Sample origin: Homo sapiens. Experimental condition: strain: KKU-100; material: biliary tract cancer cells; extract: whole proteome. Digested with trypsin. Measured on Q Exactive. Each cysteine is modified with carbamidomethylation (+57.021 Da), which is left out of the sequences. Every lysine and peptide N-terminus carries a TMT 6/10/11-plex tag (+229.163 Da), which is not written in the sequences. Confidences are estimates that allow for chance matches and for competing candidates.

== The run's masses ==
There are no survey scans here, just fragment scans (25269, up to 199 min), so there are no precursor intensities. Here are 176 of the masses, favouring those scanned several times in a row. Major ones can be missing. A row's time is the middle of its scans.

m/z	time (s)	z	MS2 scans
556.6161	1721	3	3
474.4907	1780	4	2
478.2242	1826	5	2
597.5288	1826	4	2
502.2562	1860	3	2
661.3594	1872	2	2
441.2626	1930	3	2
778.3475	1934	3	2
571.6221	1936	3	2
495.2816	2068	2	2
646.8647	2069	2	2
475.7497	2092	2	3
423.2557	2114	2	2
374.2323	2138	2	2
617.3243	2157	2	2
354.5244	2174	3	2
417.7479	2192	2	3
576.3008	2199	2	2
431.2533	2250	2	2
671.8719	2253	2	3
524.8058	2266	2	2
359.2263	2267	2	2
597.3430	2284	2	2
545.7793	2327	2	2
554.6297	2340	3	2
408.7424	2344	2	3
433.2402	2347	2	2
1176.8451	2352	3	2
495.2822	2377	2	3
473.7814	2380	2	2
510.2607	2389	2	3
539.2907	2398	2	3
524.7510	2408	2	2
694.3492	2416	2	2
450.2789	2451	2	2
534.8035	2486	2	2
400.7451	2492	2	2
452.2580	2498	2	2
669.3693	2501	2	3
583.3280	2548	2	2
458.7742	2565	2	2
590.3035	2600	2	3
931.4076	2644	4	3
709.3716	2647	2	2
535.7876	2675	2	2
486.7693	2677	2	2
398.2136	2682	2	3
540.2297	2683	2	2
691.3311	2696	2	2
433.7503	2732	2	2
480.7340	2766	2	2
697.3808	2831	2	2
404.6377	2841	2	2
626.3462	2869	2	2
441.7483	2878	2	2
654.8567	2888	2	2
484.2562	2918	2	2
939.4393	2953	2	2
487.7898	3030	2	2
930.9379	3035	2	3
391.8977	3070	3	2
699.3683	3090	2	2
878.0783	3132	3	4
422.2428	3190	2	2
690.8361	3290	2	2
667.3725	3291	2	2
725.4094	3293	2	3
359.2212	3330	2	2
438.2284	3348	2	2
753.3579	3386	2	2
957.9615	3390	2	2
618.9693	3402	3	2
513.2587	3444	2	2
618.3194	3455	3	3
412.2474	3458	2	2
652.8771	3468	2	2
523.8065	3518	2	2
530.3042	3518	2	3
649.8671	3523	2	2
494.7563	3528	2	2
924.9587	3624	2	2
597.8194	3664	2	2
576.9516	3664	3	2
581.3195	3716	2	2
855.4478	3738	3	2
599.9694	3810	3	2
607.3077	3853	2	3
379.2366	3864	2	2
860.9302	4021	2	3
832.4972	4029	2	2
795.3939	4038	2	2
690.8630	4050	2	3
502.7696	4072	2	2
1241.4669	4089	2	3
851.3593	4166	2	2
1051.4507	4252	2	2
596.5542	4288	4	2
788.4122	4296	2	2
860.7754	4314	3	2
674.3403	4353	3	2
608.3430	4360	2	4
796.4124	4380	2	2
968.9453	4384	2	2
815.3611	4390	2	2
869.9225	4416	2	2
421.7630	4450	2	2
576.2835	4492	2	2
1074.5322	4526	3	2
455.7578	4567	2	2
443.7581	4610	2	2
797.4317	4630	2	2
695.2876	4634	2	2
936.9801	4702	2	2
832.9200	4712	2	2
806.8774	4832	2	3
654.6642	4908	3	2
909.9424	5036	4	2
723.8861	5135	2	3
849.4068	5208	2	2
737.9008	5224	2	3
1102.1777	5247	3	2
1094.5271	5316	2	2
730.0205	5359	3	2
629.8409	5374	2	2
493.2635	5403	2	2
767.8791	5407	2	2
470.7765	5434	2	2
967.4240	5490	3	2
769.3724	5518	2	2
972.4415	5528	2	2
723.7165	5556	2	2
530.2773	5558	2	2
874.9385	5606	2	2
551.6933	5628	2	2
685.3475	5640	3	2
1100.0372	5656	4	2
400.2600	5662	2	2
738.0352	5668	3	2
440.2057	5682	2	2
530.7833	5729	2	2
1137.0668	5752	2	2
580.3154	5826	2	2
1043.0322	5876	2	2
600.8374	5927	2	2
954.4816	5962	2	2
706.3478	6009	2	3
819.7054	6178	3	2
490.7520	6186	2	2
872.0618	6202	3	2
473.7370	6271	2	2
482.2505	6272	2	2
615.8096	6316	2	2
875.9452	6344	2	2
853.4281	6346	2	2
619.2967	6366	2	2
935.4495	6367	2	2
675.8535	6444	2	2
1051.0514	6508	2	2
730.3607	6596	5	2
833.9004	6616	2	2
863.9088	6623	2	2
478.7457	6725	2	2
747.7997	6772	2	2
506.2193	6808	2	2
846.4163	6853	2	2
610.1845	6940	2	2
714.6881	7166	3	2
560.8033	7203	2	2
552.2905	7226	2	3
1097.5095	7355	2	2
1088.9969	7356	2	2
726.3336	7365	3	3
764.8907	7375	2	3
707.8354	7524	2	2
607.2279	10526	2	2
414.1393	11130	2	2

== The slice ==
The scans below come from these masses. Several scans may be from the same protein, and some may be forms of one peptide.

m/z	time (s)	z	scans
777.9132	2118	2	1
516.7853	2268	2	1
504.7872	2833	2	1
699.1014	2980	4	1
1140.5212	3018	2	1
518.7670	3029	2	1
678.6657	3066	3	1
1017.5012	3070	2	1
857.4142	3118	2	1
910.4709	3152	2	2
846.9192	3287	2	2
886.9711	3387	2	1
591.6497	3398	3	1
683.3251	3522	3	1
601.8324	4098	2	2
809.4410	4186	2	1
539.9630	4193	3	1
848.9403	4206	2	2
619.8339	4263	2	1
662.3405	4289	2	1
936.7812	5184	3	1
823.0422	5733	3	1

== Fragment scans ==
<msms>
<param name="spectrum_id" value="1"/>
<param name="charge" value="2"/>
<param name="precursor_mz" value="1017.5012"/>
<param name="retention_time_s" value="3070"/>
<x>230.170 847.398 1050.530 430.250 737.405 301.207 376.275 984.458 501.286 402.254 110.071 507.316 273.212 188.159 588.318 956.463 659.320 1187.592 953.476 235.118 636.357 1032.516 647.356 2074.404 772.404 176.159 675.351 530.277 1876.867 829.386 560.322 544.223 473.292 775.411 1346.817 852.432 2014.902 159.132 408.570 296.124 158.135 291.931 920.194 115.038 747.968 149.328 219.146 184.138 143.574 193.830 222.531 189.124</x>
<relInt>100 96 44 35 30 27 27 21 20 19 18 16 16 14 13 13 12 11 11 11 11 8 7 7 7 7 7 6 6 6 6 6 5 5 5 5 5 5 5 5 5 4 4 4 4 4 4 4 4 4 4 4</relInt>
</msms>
Potential peptides: {"AEASSGDHPTDTEMK": "99%"}
Source protein: Peptidyl-prolyl cis-trans isomerase FKBP4 (FKBP4, Q02790)
Fragment annotation: {"110.071": "immonium H", "230.170": "tag ion", "235.118": "int. HP", "273.212": "a1", "301.207": "b1", "376.275": "y1", "402.254": "a2", "430.250": "b2", "473.292": "a3", "501.286": "b3", "507.316": "y2", "544.223": "int. PTDTE", "560.322": "a4", "588.318": "b4", "636.357": "y3", "647.356": "a5", "675.351": "b5", "737.405": "y4", "829.386": "b7-H2O", "847.398": "b7", "852.432": "y5", "953.476": "y6", "956.463": "a8", "984.458": "b8", "1032.516": "y7-H2O", "1050.530": "y7", "1187.592": "y8"}

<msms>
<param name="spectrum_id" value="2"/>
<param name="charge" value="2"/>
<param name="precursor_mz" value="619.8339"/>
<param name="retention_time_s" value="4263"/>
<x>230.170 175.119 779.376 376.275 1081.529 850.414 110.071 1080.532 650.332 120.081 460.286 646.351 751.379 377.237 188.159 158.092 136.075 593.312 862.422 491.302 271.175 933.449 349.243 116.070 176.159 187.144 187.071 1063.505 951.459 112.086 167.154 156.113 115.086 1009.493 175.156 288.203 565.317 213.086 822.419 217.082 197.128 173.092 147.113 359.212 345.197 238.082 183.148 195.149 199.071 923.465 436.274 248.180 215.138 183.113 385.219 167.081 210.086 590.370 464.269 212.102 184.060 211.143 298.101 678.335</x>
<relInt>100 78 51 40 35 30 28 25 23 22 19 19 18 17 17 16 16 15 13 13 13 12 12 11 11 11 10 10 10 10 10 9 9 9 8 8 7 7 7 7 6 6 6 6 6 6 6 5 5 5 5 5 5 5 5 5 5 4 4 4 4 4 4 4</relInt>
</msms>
Potential peptides: {"FSEGEATLR": "99%"}
Source protein: Glutamine--tRNA ligase (QARS1, P47897)
Fragment annotation: {"112.086": "immonium R-NH3", "120.081": "immonium F", "158.092": "y1-NH3", "173.092": "int. AT", "175.119": "y1", "187.071": "int. EG", "187.144": "int. TL-CO", "197.128": "int. TL-H2O", "199.071": "int. SE-H2O", "215.138": "int. TL", "217.082": "int. SE", "230.170": "tag ion", "271.175": "y2-NH3", "288.203": "y2", "349.243": "a1", "377.237": "b1", "436.274": "a2", "460.286": "y4", "464.269": "b2", "565.317": "a3", "593.312": "b3", "646.351": "y6", "650.332": "b4", "751.379": "a5", "779.376": "b5", "822.419": "a6", "850.414": "b6", "862.422": "y8", "923.465": "a7", "933.449": "b7-H2O", "951.459": "b7"}

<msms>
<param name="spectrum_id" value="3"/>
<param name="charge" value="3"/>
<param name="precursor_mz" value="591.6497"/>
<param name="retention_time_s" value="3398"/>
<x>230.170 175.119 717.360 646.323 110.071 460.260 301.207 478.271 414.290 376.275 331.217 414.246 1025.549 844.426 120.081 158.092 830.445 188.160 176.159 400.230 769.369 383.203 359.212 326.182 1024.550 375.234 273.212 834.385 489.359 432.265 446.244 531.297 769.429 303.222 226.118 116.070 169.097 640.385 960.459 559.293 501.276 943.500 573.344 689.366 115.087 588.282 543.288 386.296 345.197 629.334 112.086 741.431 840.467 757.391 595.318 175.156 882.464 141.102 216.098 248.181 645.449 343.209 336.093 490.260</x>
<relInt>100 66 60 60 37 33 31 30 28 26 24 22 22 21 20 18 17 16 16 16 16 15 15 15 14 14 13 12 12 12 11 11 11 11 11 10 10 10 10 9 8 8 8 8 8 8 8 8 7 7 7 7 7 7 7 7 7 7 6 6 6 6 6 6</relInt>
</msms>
Potential peptides: {"ETAN[Deamidated]AIVSQQTPQR": "99%"}
Source protein: Replication factor C subunit 3 (RFC3, P40938)
Fragment annotation: {"112.086": "immonium R-NH3", "158.092": "y1-NH3", "175.119": "y1", "230.170": "tag ion", "331.217": "a1", "359.212": "b1", "383.203": "y3-NH3", "400.230": "y3", "432.265": "a2", "460.260": "b2", "501.276": "y4", "531.297": "b3", "629.334": "y5", "646.323": "b4", "689.366": "a5", "717.360": "b5", "757.391": "y6", "830.445": "b6", "844.426": "y7", "943.500": "y8"}

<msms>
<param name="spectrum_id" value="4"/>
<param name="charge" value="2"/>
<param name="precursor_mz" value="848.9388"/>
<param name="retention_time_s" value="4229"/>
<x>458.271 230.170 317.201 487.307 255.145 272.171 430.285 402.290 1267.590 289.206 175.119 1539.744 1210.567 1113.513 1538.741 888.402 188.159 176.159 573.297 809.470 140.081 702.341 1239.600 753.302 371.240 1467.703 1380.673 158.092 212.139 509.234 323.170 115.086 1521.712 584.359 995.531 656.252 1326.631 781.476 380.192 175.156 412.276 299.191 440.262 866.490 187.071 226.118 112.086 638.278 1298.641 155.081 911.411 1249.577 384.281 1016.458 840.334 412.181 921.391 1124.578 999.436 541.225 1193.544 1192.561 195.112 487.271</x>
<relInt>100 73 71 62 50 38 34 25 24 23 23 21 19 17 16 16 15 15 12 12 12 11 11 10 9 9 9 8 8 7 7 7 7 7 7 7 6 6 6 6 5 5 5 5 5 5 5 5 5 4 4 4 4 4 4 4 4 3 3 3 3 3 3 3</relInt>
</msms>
Potential peptides: {"SLGPPQGEEDSVPR": "99%"}
Source protein: DNA-dependent protein kinase catalytic subunit (PRKDC, P78527)
Fragment annotation: {"112.086": "immonium R-NH3", "155.081": "int. GP", "158.092": "y1-NH3", "175.119": "y1", "187.071": "int. GE", "195.112": "int. PP", "226.118": "int. PQ", "230.170": "tag ion", "255.145": "y2-NH3", "272.171": "y2", "289.206": "a1", "317.201": "b1", "323.170": "int. PPQ", "371.240": "y3", "380.192": "int. GPPQ", "402.290": "a2", "412.181": "int. PQGE", "412.276": "b2-H2O", "430.285": "b2", "440.262": "y4-H2O", "458.271": "y4", "487.307": "b3", "509.234": "int. PPQGE", "541.225": "int. PQGEE", "573.297": "y5", "584.359": "b4", "638.278": "int. PPQGEE", "656.252": "int. PQGEED", "702.341": "y6", "781.476": "a6", "809.470": "b6", "866.490": "b7", "888.402": "y8", "995.531": "b8", "999.436": "y9-NH3", "1016.458": "y9", "1113.513": "y10", "1124.578": "b9", "1192.561": "y11-H2O", "1193.544": "y11-NH3", "1210.567": "y11", "1239.600": "b10", "1249.577": "y12-H2O", "1267.590": "y12", "1298.641": "a11", "1326.631": "b11", "1380.673": "y13"}

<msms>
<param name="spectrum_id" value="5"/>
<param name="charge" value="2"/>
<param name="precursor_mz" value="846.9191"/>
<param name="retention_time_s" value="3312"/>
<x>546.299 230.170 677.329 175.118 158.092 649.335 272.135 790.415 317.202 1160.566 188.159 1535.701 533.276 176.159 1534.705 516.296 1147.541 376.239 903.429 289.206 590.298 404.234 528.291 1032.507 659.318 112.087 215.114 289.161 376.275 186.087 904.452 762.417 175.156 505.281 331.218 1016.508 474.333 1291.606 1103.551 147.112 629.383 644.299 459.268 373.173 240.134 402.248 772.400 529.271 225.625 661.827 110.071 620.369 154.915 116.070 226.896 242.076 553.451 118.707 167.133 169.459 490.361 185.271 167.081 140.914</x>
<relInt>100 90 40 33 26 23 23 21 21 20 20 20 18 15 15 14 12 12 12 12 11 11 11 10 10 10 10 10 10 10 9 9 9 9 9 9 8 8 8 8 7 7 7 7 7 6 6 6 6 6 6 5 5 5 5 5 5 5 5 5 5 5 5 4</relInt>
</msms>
Potential peptides: {"SSEGSLGGQN[Deamidated]SGIGGR": "99%"}
Source protein: LIM domain-containing protein 1 (LIMD1, Q9UGP4)
Fragment annotation: {"112.087": "immonium R-NH3", "158.092": "y1-NH3", "175.118": "y1", "186.087": "int. GQ", "215.114": "y2-NH3", "230.170": "tag ion", "272.135": "y3-NH3", "289.161": "y3", "289.206": "a1", "317.202": "b1", "373.173": "int. N[Deamidated]SGI", "376.239": "a2", "402.248": "y4", "404.234": "b2", "459.268": "y5", "505.281": "a3", "528.291": "y6-H2O", "529.271": "y6-NH3", "533.276": "b3", "546.299": "y6", "590.298": "b4", "644.299": "y7-NH3", "649.335": "a5", "659.318": "b5-H2O", "677.329": "b5", "762.417": "a6", "772.400": "b6-H2O", "790.415": "b6", "903.429": "y10", "904.452": "b8", "1016.508": "y11", "1032.507": "b9", "1103.551": "y12", "1147.541": "b10", "1160.566": "y13", "1291.606": "b12"}

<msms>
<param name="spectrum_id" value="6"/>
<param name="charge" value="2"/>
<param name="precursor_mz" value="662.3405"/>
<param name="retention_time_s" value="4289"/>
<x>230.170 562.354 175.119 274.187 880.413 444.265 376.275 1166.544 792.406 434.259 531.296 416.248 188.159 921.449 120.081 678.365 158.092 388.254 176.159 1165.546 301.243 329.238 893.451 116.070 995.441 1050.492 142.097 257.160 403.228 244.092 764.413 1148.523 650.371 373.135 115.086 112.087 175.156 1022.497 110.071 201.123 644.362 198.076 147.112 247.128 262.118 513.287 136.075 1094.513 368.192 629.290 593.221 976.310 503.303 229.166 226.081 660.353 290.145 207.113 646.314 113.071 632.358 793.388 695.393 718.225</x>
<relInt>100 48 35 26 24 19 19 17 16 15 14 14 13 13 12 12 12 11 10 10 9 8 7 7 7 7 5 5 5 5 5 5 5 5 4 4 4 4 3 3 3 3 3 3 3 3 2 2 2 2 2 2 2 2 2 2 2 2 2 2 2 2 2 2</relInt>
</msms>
Potential peptides: {"VDSFNEEVR": "99%"}
Source protein: Integrin beta-5 (ITGB5, P18084)
Fragment annotation: {"112.087": "immonium R-NH3", "120.081": "immonium F", "158.092": "y1-NH3", "175.119": "y1", "230.170": "tag ion", "257.160": "y2-NH3", "274.187": "y2", "301.243": "a1", "329.238": "b1", "373.135": "int. NEE", "403.228": "y3", "444.265": "b2", "503.303": "a3", "513.287": "b3-H2O", "531.296": "b3", "629.290": "y5-NH3", "646.314": "y5", "650.371": "a4", "660.353": "b4-H2O", "678.365": "b4", "764.413": "a5", "792.406": "b5", "793.388": "y6", "880.413": "y7", "893.451": "a6", "921.449": "b6", "995.441": "y8", "1022.497": "a7", "1050.492": "b7"}

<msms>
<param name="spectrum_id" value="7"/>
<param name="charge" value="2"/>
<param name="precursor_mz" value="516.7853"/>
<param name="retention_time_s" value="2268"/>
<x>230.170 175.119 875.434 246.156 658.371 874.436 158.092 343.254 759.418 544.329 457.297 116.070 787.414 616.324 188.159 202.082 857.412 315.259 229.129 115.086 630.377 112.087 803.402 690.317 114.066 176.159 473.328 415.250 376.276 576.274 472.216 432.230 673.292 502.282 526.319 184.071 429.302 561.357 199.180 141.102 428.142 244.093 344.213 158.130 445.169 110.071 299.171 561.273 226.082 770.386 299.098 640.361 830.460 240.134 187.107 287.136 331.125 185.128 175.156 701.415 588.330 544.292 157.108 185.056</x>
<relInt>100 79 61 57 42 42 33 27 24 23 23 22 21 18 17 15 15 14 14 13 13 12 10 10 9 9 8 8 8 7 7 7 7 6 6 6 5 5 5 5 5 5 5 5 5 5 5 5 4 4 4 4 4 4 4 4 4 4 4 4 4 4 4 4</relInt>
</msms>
Potential peptides: {"LNSNEAR": "85%"}
Source protein: DNA-dependent protein kinase catalytic subunit (PRKDC, P78527)
Fragment annotation: {"112.087": "immonium R-NH3", "157.108": "y1-H2O", "158.092": "y1-NH3", "175.119": "y1", "184.071": "int. NS-H2O", "202.082": "int. NS", "226.082": "int. NE-H2O", "229.129": "y2-NH3", "230.170": "tag ion", "244.093": "int. NE", "246.156": "y2", "315.259": "a1", "331.125": "int. SNE", "343.254": "b1", "429.302": "a2", "445.169": "int. NSNE", "457.297": "b2", "472.216": "y4-NH3", "526.319": "b3-H2O", "544.329": "b3", "576.274": "y5", "630.377": "a4", "640.361": "b4-H2O", "658.371": "b4", "673.292": "y6-NH3", "690.317": "y6", "759.418": "a5", "770.386": "b5-NH3", "787.414": "b5"}

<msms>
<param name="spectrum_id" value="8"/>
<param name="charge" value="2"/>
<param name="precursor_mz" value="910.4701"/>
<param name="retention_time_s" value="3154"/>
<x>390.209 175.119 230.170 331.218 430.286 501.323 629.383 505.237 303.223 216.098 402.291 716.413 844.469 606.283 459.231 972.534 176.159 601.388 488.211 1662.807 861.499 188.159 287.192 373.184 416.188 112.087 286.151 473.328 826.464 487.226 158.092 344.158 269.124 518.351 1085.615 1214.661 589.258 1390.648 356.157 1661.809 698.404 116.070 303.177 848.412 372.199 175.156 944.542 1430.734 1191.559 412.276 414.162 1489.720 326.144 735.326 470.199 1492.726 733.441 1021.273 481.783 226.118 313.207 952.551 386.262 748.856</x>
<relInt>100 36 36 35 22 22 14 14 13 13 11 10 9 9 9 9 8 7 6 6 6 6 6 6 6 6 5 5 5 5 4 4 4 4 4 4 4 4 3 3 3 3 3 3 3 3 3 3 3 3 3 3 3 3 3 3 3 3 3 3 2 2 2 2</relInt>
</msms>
Potential peptides: {"TVAQSQQLETN[Deamidated]SQR": "99%"}
Source protein: Replication factor C subunit 3 (RFC3, P40938)
Fragment annotation: {"112.087": "immonium R-NH3", "158.092": "y1-NH3", "175.119": "y1", "216.098": "int. QS", "230.170": "tag ion", "286.151": "y2-NH3", "303.177": "y2", "303.223": "a1", "326.144": "int. QSQ-H2O", "331.218": "b1", "344.158": "int. QSQ", "372.199": "y3-H2O", "373.184": "y3-NH3", "390.209": "y3", "402.291": "a2", "412.276": "b2-H2O", "430.286": "b2", "473.328": "a3", "487.226": "y4-H2O", "488.211": "y4-NH3", "501.323": "b3", "505.237": "y4", "589.258": "y5-NH3", "601.388": "a4", "606.283": "y5", "629.383": "b4", "698.404": "b5-H2O", "716.413": "b5", "735.326": "y6", "826.464": "b6-H2O", "844.469": "b6", "848.412": "y7", "944.542": "a7", "972.534": "b7", "1085.615": "b8", "1191.559": "y10", "1214.661": "b9", "1390.648": "y12", "1430.734": "b11", "1489.720": "y13"}

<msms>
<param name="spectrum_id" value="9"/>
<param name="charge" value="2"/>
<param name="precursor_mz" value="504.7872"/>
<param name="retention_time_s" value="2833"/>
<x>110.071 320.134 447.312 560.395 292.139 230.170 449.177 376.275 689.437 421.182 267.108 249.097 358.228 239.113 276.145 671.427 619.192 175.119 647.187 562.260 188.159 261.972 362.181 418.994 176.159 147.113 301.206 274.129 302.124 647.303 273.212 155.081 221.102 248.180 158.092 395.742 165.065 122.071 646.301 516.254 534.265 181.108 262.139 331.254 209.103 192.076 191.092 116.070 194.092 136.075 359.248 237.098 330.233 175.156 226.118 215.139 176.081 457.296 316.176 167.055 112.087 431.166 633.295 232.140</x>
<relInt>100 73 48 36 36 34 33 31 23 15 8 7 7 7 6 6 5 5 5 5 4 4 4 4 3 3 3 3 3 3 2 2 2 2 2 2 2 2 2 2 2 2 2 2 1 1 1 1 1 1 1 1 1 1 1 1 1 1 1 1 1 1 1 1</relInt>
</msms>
Potential peptides: no confident match

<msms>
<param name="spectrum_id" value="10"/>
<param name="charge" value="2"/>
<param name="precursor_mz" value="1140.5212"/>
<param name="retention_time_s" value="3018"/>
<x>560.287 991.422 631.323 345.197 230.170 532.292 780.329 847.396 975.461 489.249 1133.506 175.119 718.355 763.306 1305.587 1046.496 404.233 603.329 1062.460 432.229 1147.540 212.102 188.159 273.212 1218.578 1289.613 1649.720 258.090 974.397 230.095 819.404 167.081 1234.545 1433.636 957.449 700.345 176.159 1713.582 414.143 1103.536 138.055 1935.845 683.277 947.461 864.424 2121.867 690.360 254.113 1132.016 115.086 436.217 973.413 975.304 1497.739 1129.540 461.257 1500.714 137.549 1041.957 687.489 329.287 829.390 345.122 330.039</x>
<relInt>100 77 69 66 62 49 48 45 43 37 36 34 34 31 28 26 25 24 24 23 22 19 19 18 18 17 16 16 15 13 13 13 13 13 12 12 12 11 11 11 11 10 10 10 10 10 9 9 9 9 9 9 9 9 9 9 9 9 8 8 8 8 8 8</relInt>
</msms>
Potential peptides: {"DSGAASEQATAAPNPCSSSSR": "99%"}
Source protein: Lipase maturation factor 2 (LMF2, Q9BU23)
Fragment annotation: {"175.119": "y1", "212.102": "int. PN", "230.095": "int. PC-CO", "230.170": "tag ion", "258.090": "int. PC", "345.122": "int. PCS", "345.197": "b1", "404.233": "a2", "432.229": "b2", "436.217": "y4", "461.257": "a3", "489.249": "b3", "532.292": "a4", "560.287": "b4", "603.329": "a5", "631.323": "b5", "683.277": "y6", "690.360": "a6", "700.345": "b6-H2O", "718.355": "b6", "763.306": "y7-NH3", "780.329": "y7", "819.404": "a7", "829.390": "b7-H2O", "847.396": "b7", "947.461": "a8", "957.449": "b8-H2O", "973.413": "y9-H2O", "974.397": "y9-NH3", "975.461": "b8", "991.422": "y9", "1046.496": "b9", "1062.460": "y10", "1129.540": "b10-H2O", "1132.016": "precursor-NH3++", "1133.506": "y11", "1147.540": "b10", "1218.578": "b11", "1234.545": "y12", "1289.613": "b12", "1305.587": "y13", "1433.636": "y14", "1500.714": "b14", "1649.720": "y16", "1935.845": "y20"}

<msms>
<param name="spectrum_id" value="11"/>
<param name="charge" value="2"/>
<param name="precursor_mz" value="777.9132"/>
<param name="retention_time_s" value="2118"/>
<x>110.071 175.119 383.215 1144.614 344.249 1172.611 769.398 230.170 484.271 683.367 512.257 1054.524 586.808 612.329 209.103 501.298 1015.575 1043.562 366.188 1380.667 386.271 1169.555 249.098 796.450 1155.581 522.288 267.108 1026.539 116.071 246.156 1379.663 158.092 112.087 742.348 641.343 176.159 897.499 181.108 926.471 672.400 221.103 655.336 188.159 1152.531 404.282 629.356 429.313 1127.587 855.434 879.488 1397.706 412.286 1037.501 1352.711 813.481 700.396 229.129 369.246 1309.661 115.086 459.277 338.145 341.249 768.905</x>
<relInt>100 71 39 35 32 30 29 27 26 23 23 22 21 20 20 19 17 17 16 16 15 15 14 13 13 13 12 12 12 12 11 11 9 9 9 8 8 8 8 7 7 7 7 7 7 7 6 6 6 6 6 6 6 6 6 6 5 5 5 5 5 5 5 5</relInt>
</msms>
Potential peptides: {"RDQALTEEHAR": "99%"}
Source protein: Alpha-actinin-1 (ACTN1, P12814)
Fragment annotation: {"110.071": "immonium H", "112.087": "immonium R-NH3", "158.092": "y1-NH3", "175.119": "y1", "181.108": "int. HA-CO", "209.103": "int. HA", "229.129": "y2-NH3", "230.170": "tag ion", "246.156": "y2", "249.098": "int. EH-H2O", "267.108": "int. EH", "338.145": "int. EHA", "366.188": "y3-NH3", "383.215": "y3", "386.271": "b1", "484.271": "b2-NH3", "501.298": "b2", "512.257": "y4", "522.288": "b7++", "586.808": "b8++", "612.329": "b3-NH3", "629.356": "b3", "655.336": "b9++", "672.400": "a4", "683.367": "b4-NH3", "700.396": "b4", "742.348": "y6", "768.905": "precursor-H2O++", "769.398": "precursor-NH3++", "796.450": "b5-NH3", "813.481": "b5", "855.434": "y7", "897.499": "b6-NH3", "926.471": "y8", "1015.575": "a7", "1026.539": "b7-NH3", "1037.501": "y9-NH3", "1043.562": "b7", "1054.524": "y9", "1144.614": "a8", "1152.531": "y10-NH3", "1155.581": "b8-NH3", "1169.555": "y10", "1172.611": "b8", "1309.661": "b9"}

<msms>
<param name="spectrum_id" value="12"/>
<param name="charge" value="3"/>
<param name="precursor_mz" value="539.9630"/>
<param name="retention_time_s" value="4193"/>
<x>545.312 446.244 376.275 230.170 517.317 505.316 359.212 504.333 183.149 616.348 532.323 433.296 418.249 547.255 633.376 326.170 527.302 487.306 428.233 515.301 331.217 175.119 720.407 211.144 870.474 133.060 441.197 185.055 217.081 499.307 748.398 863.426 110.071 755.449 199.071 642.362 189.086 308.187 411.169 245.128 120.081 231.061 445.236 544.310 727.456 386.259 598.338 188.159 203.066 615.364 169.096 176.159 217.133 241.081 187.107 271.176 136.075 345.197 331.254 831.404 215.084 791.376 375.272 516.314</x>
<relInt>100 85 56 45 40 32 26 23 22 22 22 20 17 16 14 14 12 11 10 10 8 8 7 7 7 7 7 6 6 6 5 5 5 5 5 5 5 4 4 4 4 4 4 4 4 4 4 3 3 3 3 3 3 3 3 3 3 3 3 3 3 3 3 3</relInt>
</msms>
Potential peptides: {"ESVPLDDQEK": "99%"}
Source protein: GPI-anchor transamidase component PIGS (PIGS, Q96S52)
Fragment annotation: {"169.096": "int. SV-H2O", "183.149": "int. PL-CO", "187.107": "int. SV", "203.066": "int. DD-CO", "211.144": "int. PL", "230.170": "tag ion", "231.061": "int. DD", "308.187": "y3-H2O++", "326.170": "int. PLD", "331.217": "a1", "359.212": "b1", "376.275": "y1", "418.249": "a2", "428.233": "b2-H2O", "441.197": "int. PLDD", "446.244": "b2", "487.306": "y2-H2O", "505.316": "y2", "517.317": "a3", "527.302": "b3-H2O", "545.312": "b3", "615.364": "y3-H2O", "616.348": "y3-NH3", "633.376": "y3", "642.362": "b4", "727.456": "a5", "748.398": "y4", "755.449": "b5", "863.426": "y5", "870.474": "b6"}

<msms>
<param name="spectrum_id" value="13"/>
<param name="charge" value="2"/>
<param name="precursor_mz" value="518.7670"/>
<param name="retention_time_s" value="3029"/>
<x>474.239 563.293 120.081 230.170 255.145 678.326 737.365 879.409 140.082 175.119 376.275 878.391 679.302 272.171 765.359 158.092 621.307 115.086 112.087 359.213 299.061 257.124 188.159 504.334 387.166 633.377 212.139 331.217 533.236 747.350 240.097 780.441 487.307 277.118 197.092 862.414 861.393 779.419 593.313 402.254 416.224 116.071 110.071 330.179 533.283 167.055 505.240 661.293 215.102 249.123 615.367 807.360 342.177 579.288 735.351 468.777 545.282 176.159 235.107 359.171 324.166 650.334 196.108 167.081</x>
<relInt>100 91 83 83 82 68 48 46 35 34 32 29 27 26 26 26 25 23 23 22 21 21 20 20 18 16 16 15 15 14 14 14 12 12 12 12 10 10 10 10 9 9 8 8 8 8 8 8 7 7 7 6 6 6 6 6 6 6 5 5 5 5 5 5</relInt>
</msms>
Potential peptides: {"EDFGSPR": "99%"}
Source protein: Integrin beta-5 (ITGB5, P18084)
Fragment annotation: {"112.087": "immonium R-NH3", "120.081": "immonium F", "158.092": "y1-NH3", "175.119": "y1", "230.170": "tag ion", "255.145": "y2-NH3", "272.171": "y2", "331.217": "a1", "342.177": "y3-NH3", "359.213": "b1", "416.224": "y4", "474.239": "b2", "545.282": "y5-H2O", "563.293": "y5", "593.313": "a3", "621.307": "b3", "650.334": "a4", "661.293": "y6-NH3", "678.326": "b4", "737.365": "a5", "747.350": "b5-H2O", "765.359": "b5", "862.414": "b6"}

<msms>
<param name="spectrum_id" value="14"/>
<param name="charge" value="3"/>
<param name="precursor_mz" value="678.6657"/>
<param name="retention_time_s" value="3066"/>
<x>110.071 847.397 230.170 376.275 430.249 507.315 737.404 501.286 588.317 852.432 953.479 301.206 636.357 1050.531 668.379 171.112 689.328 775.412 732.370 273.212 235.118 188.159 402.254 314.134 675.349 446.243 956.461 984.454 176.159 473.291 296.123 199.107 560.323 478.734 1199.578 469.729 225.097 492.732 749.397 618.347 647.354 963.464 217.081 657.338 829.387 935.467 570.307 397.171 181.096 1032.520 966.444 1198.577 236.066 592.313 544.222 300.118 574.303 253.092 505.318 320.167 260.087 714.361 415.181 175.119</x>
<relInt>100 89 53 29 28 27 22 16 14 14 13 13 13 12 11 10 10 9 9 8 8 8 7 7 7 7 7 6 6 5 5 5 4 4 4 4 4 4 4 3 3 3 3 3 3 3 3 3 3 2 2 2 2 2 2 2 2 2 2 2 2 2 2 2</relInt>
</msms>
Same neutral mass as scan 1, at another charge and at about the same time. The peaks in common include scan 1's b8, y1, y2, y3, y4, y5, y6 and y7.
Potential peptides: {"AEASSGDHPTDTEMK": "99%"}
Source protein: Peptidyl-prolyl cis-trans isomerase FKBP4 (FKBP4, Q02790)
Fragment annotation: {"110.071": "immonium H", "171.112": "int. PT-CO", "181.096": "int. PT-H2O", "199.107": "int. PT", "217.081": "int. TD", "225.097": "int. DH-CO", "230.170": "tag ion", "235.118": "int. HP", "253.092": "int. DH", "260.087": "int. SGD", "273.212": "a1", "296.123": "int. PTD-H2O", "301.206": "b1", "314.134": "int. PTD", "376.275": "y1", "402.254": "a2", "415.181": "int. PTDT", "430.249": "b2", "473.291": "a3", "492.732": "b8++", "501.286": "b3", "507.315": "y2", "544.222": "int. PTDTE", "560.323": "a4", "570.307": "b4-H2O", "588.317": "b4", "618.347": "y3-H2O", "636.357": "y3", "647.354": "a5", "657.338": "b5-H2O", "675.349": "b5", "714.361": "b6-H2O", "732.370": "b6", "737.404": "y4", "829.387": "b7-H2O", "847.397": "b7", "852.432": "y5", "935.467": "y6-H2O", "953.479": "y6", "956.461": "a8", "966.444": "b8-H2O", "984.454": "b8", "1032.520": "y7-H2O", "1050.531": "y7"}

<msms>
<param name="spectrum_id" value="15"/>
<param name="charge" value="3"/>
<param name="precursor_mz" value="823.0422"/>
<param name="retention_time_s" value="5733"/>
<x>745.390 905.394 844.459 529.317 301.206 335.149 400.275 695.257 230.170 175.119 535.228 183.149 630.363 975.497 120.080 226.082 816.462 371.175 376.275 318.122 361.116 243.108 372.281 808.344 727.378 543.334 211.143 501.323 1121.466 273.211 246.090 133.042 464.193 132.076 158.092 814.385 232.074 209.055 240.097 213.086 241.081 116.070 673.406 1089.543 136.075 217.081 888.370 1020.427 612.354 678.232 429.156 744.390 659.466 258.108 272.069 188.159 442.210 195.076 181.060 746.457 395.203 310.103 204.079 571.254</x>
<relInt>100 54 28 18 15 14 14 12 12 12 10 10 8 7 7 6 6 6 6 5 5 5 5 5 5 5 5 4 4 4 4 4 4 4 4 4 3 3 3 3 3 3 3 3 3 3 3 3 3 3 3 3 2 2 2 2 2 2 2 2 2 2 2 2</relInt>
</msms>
Potential peptides: {"AVETDVMNQETDPLCAECR": "99%"}
Source protein: Pseudouridylate synthase RPUSD2 (RPUSD2, Q8IZ73)
Fragment annotation: {"133.042": "immonium C(cam)", "158.092": "y1-NH3", "175.119": "y1", "183.149": "int. PL-CO", "204.079": "int. CA-CO", "211.143": "int. PL", "213.086": "int. DP", "217.081": "int. TD", "230.170": "tag ion", "232.074": "int. CA", "240.097": "int. QE-H2O", "243.108": "int. NQ", "246.090": "int. MN", "258.108": "int. QE", "273.211": "a1", "301.206": "b1", "318.122": "y2-NH3", "335.149": "y2", "361.116": "int. CAE", "371.175": "int. PLC", "372.281": "a2", "400.275": "b2", "442.210": "int. PLCA", "464.193": "y3", "501.323": "a3", "529.317": "b3", "535.228": "y4", "571.254": "int. PLCAE", "612.354": "b4-H2O", "630.363": "b4", "678.232": "y5-NH3", "695.257": "y5", "727.378": "b5-H2O", "745.390": "b5", "808.344": "y6", "816.462": "a6", "844.459": "b6", "888.370": "y7-NH3", "905.394": "y7", "975.497": "b7", "1020.427": "y8", "1089.543": "b8", "1121.466": "y9"}

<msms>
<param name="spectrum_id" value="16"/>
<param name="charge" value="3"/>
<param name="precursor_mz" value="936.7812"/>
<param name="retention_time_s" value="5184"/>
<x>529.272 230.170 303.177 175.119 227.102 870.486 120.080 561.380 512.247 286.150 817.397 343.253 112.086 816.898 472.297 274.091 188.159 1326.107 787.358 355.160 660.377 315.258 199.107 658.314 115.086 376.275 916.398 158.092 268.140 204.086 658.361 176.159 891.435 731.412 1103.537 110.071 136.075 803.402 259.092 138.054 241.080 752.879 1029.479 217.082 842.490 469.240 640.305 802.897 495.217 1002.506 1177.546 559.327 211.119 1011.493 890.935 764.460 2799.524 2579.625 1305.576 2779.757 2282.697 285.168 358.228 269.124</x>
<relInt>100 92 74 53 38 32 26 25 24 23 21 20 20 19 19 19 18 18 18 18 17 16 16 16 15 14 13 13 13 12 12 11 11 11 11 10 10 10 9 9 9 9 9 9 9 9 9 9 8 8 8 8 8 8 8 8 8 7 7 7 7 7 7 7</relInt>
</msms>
Potential peptides: {"LESTARPSESSEEFLEEEPEQR": "99%"}
Source protein: Soluble lamin-associated protein of 75 kDa (FAM169A, Q9Y6X4)
Fragment annotation: {"112.086": "immonium R-NH3", "120.080": "immonium F", "158.092": "y1-NH3", "175.119": "y1", "199.107": "int. EP-CO", "217.082": "int. ES", "227.102": "int. EP", "230.170": "tag ion", "241.080": "int. EE-H2O", "259.092": "int. EE", "285.168": "y2-H2O", "286.150": "y2-NH3", "303.177": "y2", "315.258": "a1", "343.253": "b1", "355.160": "int. PEQ", "472.297": "b2", "512.247": "y4-NH3", "529.272": "y4", "559.327": "b3", "640.305": "y5-H2O", "658.314": "y5", "660.377": "b4", "731.412": "b5", "787.358": "y6", "816.898": "b13++", "817.397": "b13++ M+1", "870.486": "b6-NH3", "916.398": "y7", "1011.493": "b16++", "1029.479": "y8"}

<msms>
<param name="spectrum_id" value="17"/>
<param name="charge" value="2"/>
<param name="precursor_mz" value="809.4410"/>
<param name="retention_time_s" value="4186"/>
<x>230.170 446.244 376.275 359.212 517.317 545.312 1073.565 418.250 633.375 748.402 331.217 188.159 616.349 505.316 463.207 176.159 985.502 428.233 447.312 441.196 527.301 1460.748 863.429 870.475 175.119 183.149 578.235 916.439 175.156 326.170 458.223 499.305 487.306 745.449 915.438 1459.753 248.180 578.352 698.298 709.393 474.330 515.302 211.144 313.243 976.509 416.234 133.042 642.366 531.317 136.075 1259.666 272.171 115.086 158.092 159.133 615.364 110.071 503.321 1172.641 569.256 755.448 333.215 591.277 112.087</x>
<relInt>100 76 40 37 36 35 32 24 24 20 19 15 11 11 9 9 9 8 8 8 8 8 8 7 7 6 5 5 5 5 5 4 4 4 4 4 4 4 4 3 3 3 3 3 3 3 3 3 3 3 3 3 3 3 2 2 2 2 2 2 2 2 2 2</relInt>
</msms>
The same neutral mass as scan 12, at another charge and at about the same time. The peaks in common include that scan's b4, b5, b6, y1, y2, y3, y4 and y5.
Potential peptides: {"ESVPLDDQEK": "99%"}
Source protein: GPI-anchor transamidase component PIGS (PIGS, Q96S52)
Fragment annotation: {"183.149": "int. PL-CO", "211.144": "int. PL", "230.170": "tag ion", "326.170": "int. PLD", "331.217": "a1", "359.212": "b1", "376.275": "y1", "418.250": "a2", "428.233": "b2-H2O", "441.196": "int. PLDD", "446.244": "b2", "487.306": "y2-H2O", "505.316": "y2", "517.317": "a3", "527.301": "b3-H2O", "545.312": "b3", "569.256": "int. PLDDQ", "615.364": "y3-H2O", "616.349": "y3-NH3", "633.375": "y3", "642.366": "b4", "698.298": "int. PLDDQE", "748.402": "y4", "755.448": "b5", "863.429": "y5", "870.475": "b6", "976.509": "y6", "985.502": "b7", "1073.565": "y7", "1172.641": "y8", "1259.666": "y9"}

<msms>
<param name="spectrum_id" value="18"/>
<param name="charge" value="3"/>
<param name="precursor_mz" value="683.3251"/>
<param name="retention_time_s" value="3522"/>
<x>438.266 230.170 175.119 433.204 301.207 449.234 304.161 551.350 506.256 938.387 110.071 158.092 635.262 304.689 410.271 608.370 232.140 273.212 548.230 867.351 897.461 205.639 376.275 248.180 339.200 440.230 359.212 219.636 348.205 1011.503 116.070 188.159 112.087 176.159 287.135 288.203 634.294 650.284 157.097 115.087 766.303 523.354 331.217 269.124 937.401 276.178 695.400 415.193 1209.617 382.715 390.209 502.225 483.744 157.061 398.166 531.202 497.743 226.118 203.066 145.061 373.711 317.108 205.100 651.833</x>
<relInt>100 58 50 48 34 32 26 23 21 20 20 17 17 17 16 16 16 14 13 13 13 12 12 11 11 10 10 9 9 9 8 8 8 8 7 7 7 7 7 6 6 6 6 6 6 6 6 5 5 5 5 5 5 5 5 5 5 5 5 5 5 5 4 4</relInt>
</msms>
Potential peptides: {"AHLGSSDNVATMSN[Deamidated]EER": "99%"}
Source protein: Soluble lamin-associated protein of 75 kDa (FAM169A, Q9Y6X4)
Fragment annotation: {"110.071": "immonium H", "112.087": "immonium R-NH3", "145.061": "int. GS", "158.092": "y1-NH3", "175.119": "y1", "203.066": "int. SD", "219.636": "b2++", "230.170": "tag ion", "273.212": "a1", "276.178": "b3++", "287.135": "y2-NH3", "301.207": "b1", "304.161": "y2", "304.689": "b4++", "317.108": "int. SDN", "339.200": "b5-H2O++", "348.205": "b5++", "382.715": "b6-H2O++", "410.271": "a2", "415.193": "y3-H2O", "433.204": "y3", "438.266": "b2", "440.230": "b7-H2O++", "449.234": "b7++", "497.743": "b8-NH3++", "506.256": "b8++", "523.354": "a3", "531.202": "y4-NH3", "548.230": "y4", "551.350": "b3", "608.370": "b4", "635.262": "y5", "695.400": "b5", "766.303": "y6", "867.351": "y7", "897.461": "b7", "938.387": "y8", "1011.503": "b8"}

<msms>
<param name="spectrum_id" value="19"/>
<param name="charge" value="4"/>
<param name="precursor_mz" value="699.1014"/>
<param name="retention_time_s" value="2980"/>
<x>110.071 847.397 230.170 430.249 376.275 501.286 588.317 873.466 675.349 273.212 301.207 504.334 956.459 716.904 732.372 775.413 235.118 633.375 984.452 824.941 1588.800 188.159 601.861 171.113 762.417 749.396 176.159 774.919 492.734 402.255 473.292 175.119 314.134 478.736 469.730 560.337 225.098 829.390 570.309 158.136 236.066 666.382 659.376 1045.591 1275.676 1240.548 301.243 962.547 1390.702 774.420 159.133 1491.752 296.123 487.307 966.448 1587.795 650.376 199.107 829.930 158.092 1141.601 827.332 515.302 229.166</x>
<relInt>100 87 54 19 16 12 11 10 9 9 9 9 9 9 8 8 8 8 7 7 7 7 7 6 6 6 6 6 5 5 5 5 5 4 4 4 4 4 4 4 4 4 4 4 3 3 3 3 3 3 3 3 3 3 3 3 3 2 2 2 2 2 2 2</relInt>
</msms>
Compared with scan 1, the neutral mass is about 759.39 Da heavier. The peaks in common include scan 1's b1, b2, b3, b4, b5, b7, b8 and y1.
Potential peptides: {"AEASSGDHPTDTEM[Oxidation]KEEQK": "99%"}
Source protein: Peptidyl-prolyl cis-trans isomerase FKBP4 (FKBP4, Q02790)
Fragment annotation: {"110.071": "immonium H", "171.113": "int. PT-CO", "199.107": "int. PT", "230.170": "tag ion", "235.118": "int. HP", "273.212": "a1", "296.123": "int. PTD-H2O", "301.207": "b1", "314.134": "int. PTD", "376.275": "y1", "402.255": "a2", "430.249": "b2", "473.292": "a3", "487.307": "y2-NH3", "492.734": "b8++", "501.286": "b3", "504.334": "y2", "560.337": "y5++", "570.309": "b4-H2O", "588.317": "b4", "633.375": "y3", "675.349": "b5", "732.372": "b6", "762.417": "y4", "829.390": "b7-H2O", "847.397": "b7", "956.459": "a8", "966.448": "b8-H2O", "984.452": "b8"}

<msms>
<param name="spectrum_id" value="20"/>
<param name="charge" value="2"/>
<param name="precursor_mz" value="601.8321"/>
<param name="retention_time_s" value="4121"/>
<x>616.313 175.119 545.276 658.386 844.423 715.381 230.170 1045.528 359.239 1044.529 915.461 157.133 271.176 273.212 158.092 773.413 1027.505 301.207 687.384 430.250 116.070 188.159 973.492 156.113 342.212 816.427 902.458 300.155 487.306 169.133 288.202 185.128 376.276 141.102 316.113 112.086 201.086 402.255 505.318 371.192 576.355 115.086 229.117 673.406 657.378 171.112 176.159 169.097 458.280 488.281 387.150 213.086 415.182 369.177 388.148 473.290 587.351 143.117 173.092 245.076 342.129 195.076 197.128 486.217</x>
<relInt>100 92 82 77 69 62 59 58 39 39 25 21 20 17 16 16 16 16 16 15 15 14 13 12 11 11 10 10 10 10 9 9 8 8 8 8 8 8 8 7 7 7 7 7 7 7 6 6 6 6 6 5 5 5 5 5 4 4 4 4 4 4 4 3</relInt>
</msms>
Potential peptides: {"AEDAVEAIR": "99%"}
Source protein: RNA-binding protein 4B (RBM4B, Q9BQ04) (or a close relative)
Fragment annotation: {"112.086": "immonium R-NH3", "143.117": "int. AV-CO", "157.133": "int. AI-CO", "158.092": "y1-NH3", "171.112": "int. AV", "173.092": "int. EA-CO", "175.119": "y1", "185.128": "int. AI", "201.086": "int. EA", "229.117": "int. VE", "230.170": "tag ion", "245.076": "int. ED", "271.176": "y2-NH3", "273.212": "a1", "288.202": "y2", "300.155": "int. AVE", "301.207": "b1", "316.113": "int. EDA", "342.212": "y3-NH3", "359.239": "y3", "371.192": "int. AVEA", "402.255": "a2", "415.182": "int. EDAV", "430.250": "b2", "488.281": "y4", "545.276": "b3", "587.351": "y5", "616.313": "b4", "658.386": "y6", "687.384": "a5", "715.381": "b5", "773.413": "y7", "816.427": "a6", "844.423": "b6", "902.458": "y8", "915.461": "b7"}

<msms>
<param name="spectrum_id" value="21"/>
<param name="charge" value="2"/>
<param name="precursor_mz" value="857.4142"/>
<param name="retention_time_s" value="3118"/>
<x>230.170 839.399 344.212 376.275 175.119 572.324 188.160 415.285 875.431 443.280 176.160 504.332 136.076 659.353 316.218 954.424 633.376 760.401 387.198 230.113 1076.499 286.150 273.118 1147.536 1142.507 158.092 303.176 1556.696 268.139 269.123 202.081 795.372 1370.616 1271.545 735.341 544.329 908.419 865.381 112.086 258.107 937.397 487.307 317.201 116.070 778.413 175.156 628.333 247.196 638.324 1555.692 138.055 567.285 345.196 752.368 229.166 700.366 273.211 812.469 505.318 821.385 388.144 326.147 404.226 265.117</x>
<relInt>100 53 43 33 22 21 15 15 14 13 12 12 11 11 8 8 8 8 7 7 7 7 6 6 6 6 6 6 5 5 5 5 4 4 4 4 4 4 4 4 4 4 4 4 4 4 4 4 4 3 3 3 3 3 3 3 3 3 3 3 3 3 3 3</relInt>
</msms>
Potential peptides: {"NVESTN[Deamidated]SNAYTQR": "99%"}
Source protein: Leucine zipper protein 1 (LUZP1, Q86V48)
Fragment annotation: {"112.086": "immonium R-NH3", "136.076": "immonium Y", "158.092": "y1-NH3", "175.119": "y1", "202.081": "int. SN", "230.113": "int. TQ", "230.170": "tag ion", "265.117": "int. YT", "273.118": "int. SNA", "286.150": "y2-NH3", "303.176": "y2", "316.218": "a1", "344.212": "b1", "387.198": "y3-NH3", "388.144": "int. N[Deamidated]SNA", "404.226": "y3", "415.285": "a2", "443.280": "b2", "544.329": "a3", "567.285": "y4", "572.324": "b3", "638.324": "y5", "659.353": "b4", "735.341": "y6-NH3", "752.368": "y6", "760.401": "b5", "821.385": "y7-H2O", "839.399": "y7", "875.431": "b6", "937.397": "y8-NH3", "954.424": "y8", "1076.499": "b8", "1142.507": "y10", "1147.536": "b9", "1271.545": "y11", "1370.616": "y12"}

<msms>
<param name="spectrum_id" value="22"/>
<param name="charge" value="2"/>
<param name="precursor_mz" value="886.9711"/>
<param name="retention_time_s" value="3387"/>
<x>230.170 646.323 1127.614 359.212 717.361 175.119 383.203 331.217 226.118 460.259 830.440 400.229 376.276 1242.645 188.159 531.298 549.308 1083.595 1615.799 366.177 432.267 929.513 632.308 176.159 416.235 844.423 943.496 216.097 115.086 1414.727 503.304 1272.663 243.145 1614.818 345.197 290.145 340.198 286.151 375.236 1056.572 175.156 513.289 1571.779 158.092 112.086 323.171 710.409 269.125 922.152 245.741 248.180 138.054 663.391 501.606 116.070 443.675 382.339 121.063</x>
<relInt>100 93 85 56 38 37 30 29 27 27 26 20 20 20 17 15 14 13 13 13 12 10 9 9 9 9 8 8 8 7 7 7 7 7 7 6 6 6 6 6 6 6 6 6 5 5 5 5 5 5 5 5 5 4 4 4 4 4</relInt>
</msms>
The same neutral mass as scan 3, in a different charge state and at about the same time. Shared peaks include scan 3's b3, b4, b5, b6, y1, y3, y7 and y8.
Potential peptides: {"ETAN[Deamidated]AIVSQQTPQR": "99%"}
Source protein: Replication factor C subunit 3 (RFC3, P40938)
Fragment annotation: {"112.086": "immonium R-NH3", "158.092": "y1-NH3", "175.119": "y1", "216.097": "int. SQ", "226.118": "int. PQ", "230.170": "tag ion", "286.151": "y2-NH3", "331.217": "a1", "359.212": "b1", "383.203": "y3-NH3", "400.229": "y3", "432.267": "a2", "460.259": "b2", "503.304": "a3", "513.289": "b3-H2O", "531.298": "b3", "646.323": "b4", "717.361": "b5", "830.440": "b6", "844.423": "y7", "929.513": "b7", "943.496": "y8", "1056.572": "y9", "1127.614": "y10", "1242.645": "y11", "1272.663": "b10", "1414.727": "y13"}

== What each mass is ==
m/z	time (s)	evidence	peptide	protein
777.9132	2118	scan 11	RDQALTEEHAR	ACTN1
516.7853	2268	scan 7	LNSNEAR	PRKDC
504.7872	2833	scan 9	unknown	-
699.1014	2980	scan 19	AEASSGDHPTDTEM[Oxidation]KEEQK	FKBP4
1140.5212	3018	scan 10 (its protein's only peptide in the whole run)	DSGAASEQATAAPNPCSSSSR	LMF2 (rests on one peptide)
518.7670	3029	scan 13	EDFGSPR	ITGB5
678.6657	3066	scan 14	AEASSGDHPTDTEMK	FKBP4
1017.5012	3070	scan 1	AEASSGDHPTDTEMK	FKBP4
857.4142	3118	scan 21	NVESTN[Deamidated]SNAYTQR	LUZP1
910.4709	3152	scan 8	TVAQSQQLETN[Deamidated]SQR	RFC3
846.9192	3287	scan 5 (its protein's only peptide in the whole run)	SSEGSLGGQN[Deamidated]SGIGGR	LIMD1 (rests on one peptide)
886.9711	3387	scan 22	ETAN[Deamidated]AIVSQQTPQR	RFC3
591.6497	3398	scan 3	ETAN[Deamidated]AIVSQQTPQR	RFC3
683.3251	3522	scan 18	AHLGSSDNVATMSN[Deamidated]EER	FAM169A
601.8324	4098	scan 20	AEDAVEAIR	RBM4B (or a close relative)
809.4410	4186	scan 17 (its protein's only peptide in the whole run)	ESVPLDDQEK	PIGS (rests on one peptide)
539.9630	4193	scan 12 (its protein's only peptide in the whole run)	ESVPLDDQEK	PIGS (rests on one peptide)
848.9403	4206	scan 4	SLGPPQGEEDSVPR	PRKDC
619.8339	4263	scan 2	FSEGEATLR	QARS1
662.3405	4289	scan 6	VDSFNEEVR	ITGB5
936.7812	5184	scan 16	LESTARPSESSEEFLEEEPEQR	FAM169A
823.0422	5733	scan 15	AVETDVMNQETDPLCAECR	RPUSD2

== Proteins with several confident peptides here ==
- Scans 1, 14 and 19: 2 peptides of Peptidyl-prolyl cis-trans isomerase FKBP4 (FKBP4, Q02790). These scans cover residues 427-445 of its 459 residues.
- Scans 3, 8 and 22: 2 peptides of Replication factor C subunit 3 (RFC3, P40938). These scans cover residues 114-127 and 257-270 of its 356 residues.
- Scans 4 and 7: 2 peptides of DNA-dependent protein kinase catalytic subunit (PRKDC, P78527). These scans cover residues 2107-2120 and 3456-3462 of its 4128 residues.
- Scans 6 and 13: 2 peptides of Integrin beta-5 (ITGB5, P18084). These scans cover residues 52-58 and 227-235 of its 799 residues.
- Scans 16 and 18: 2 peptides of Soluble lamin-associated protein of 75 kDa (FAM169A, Q9Y6X4). These scans cover residues 369-390 and 522-538 of its 670 residues.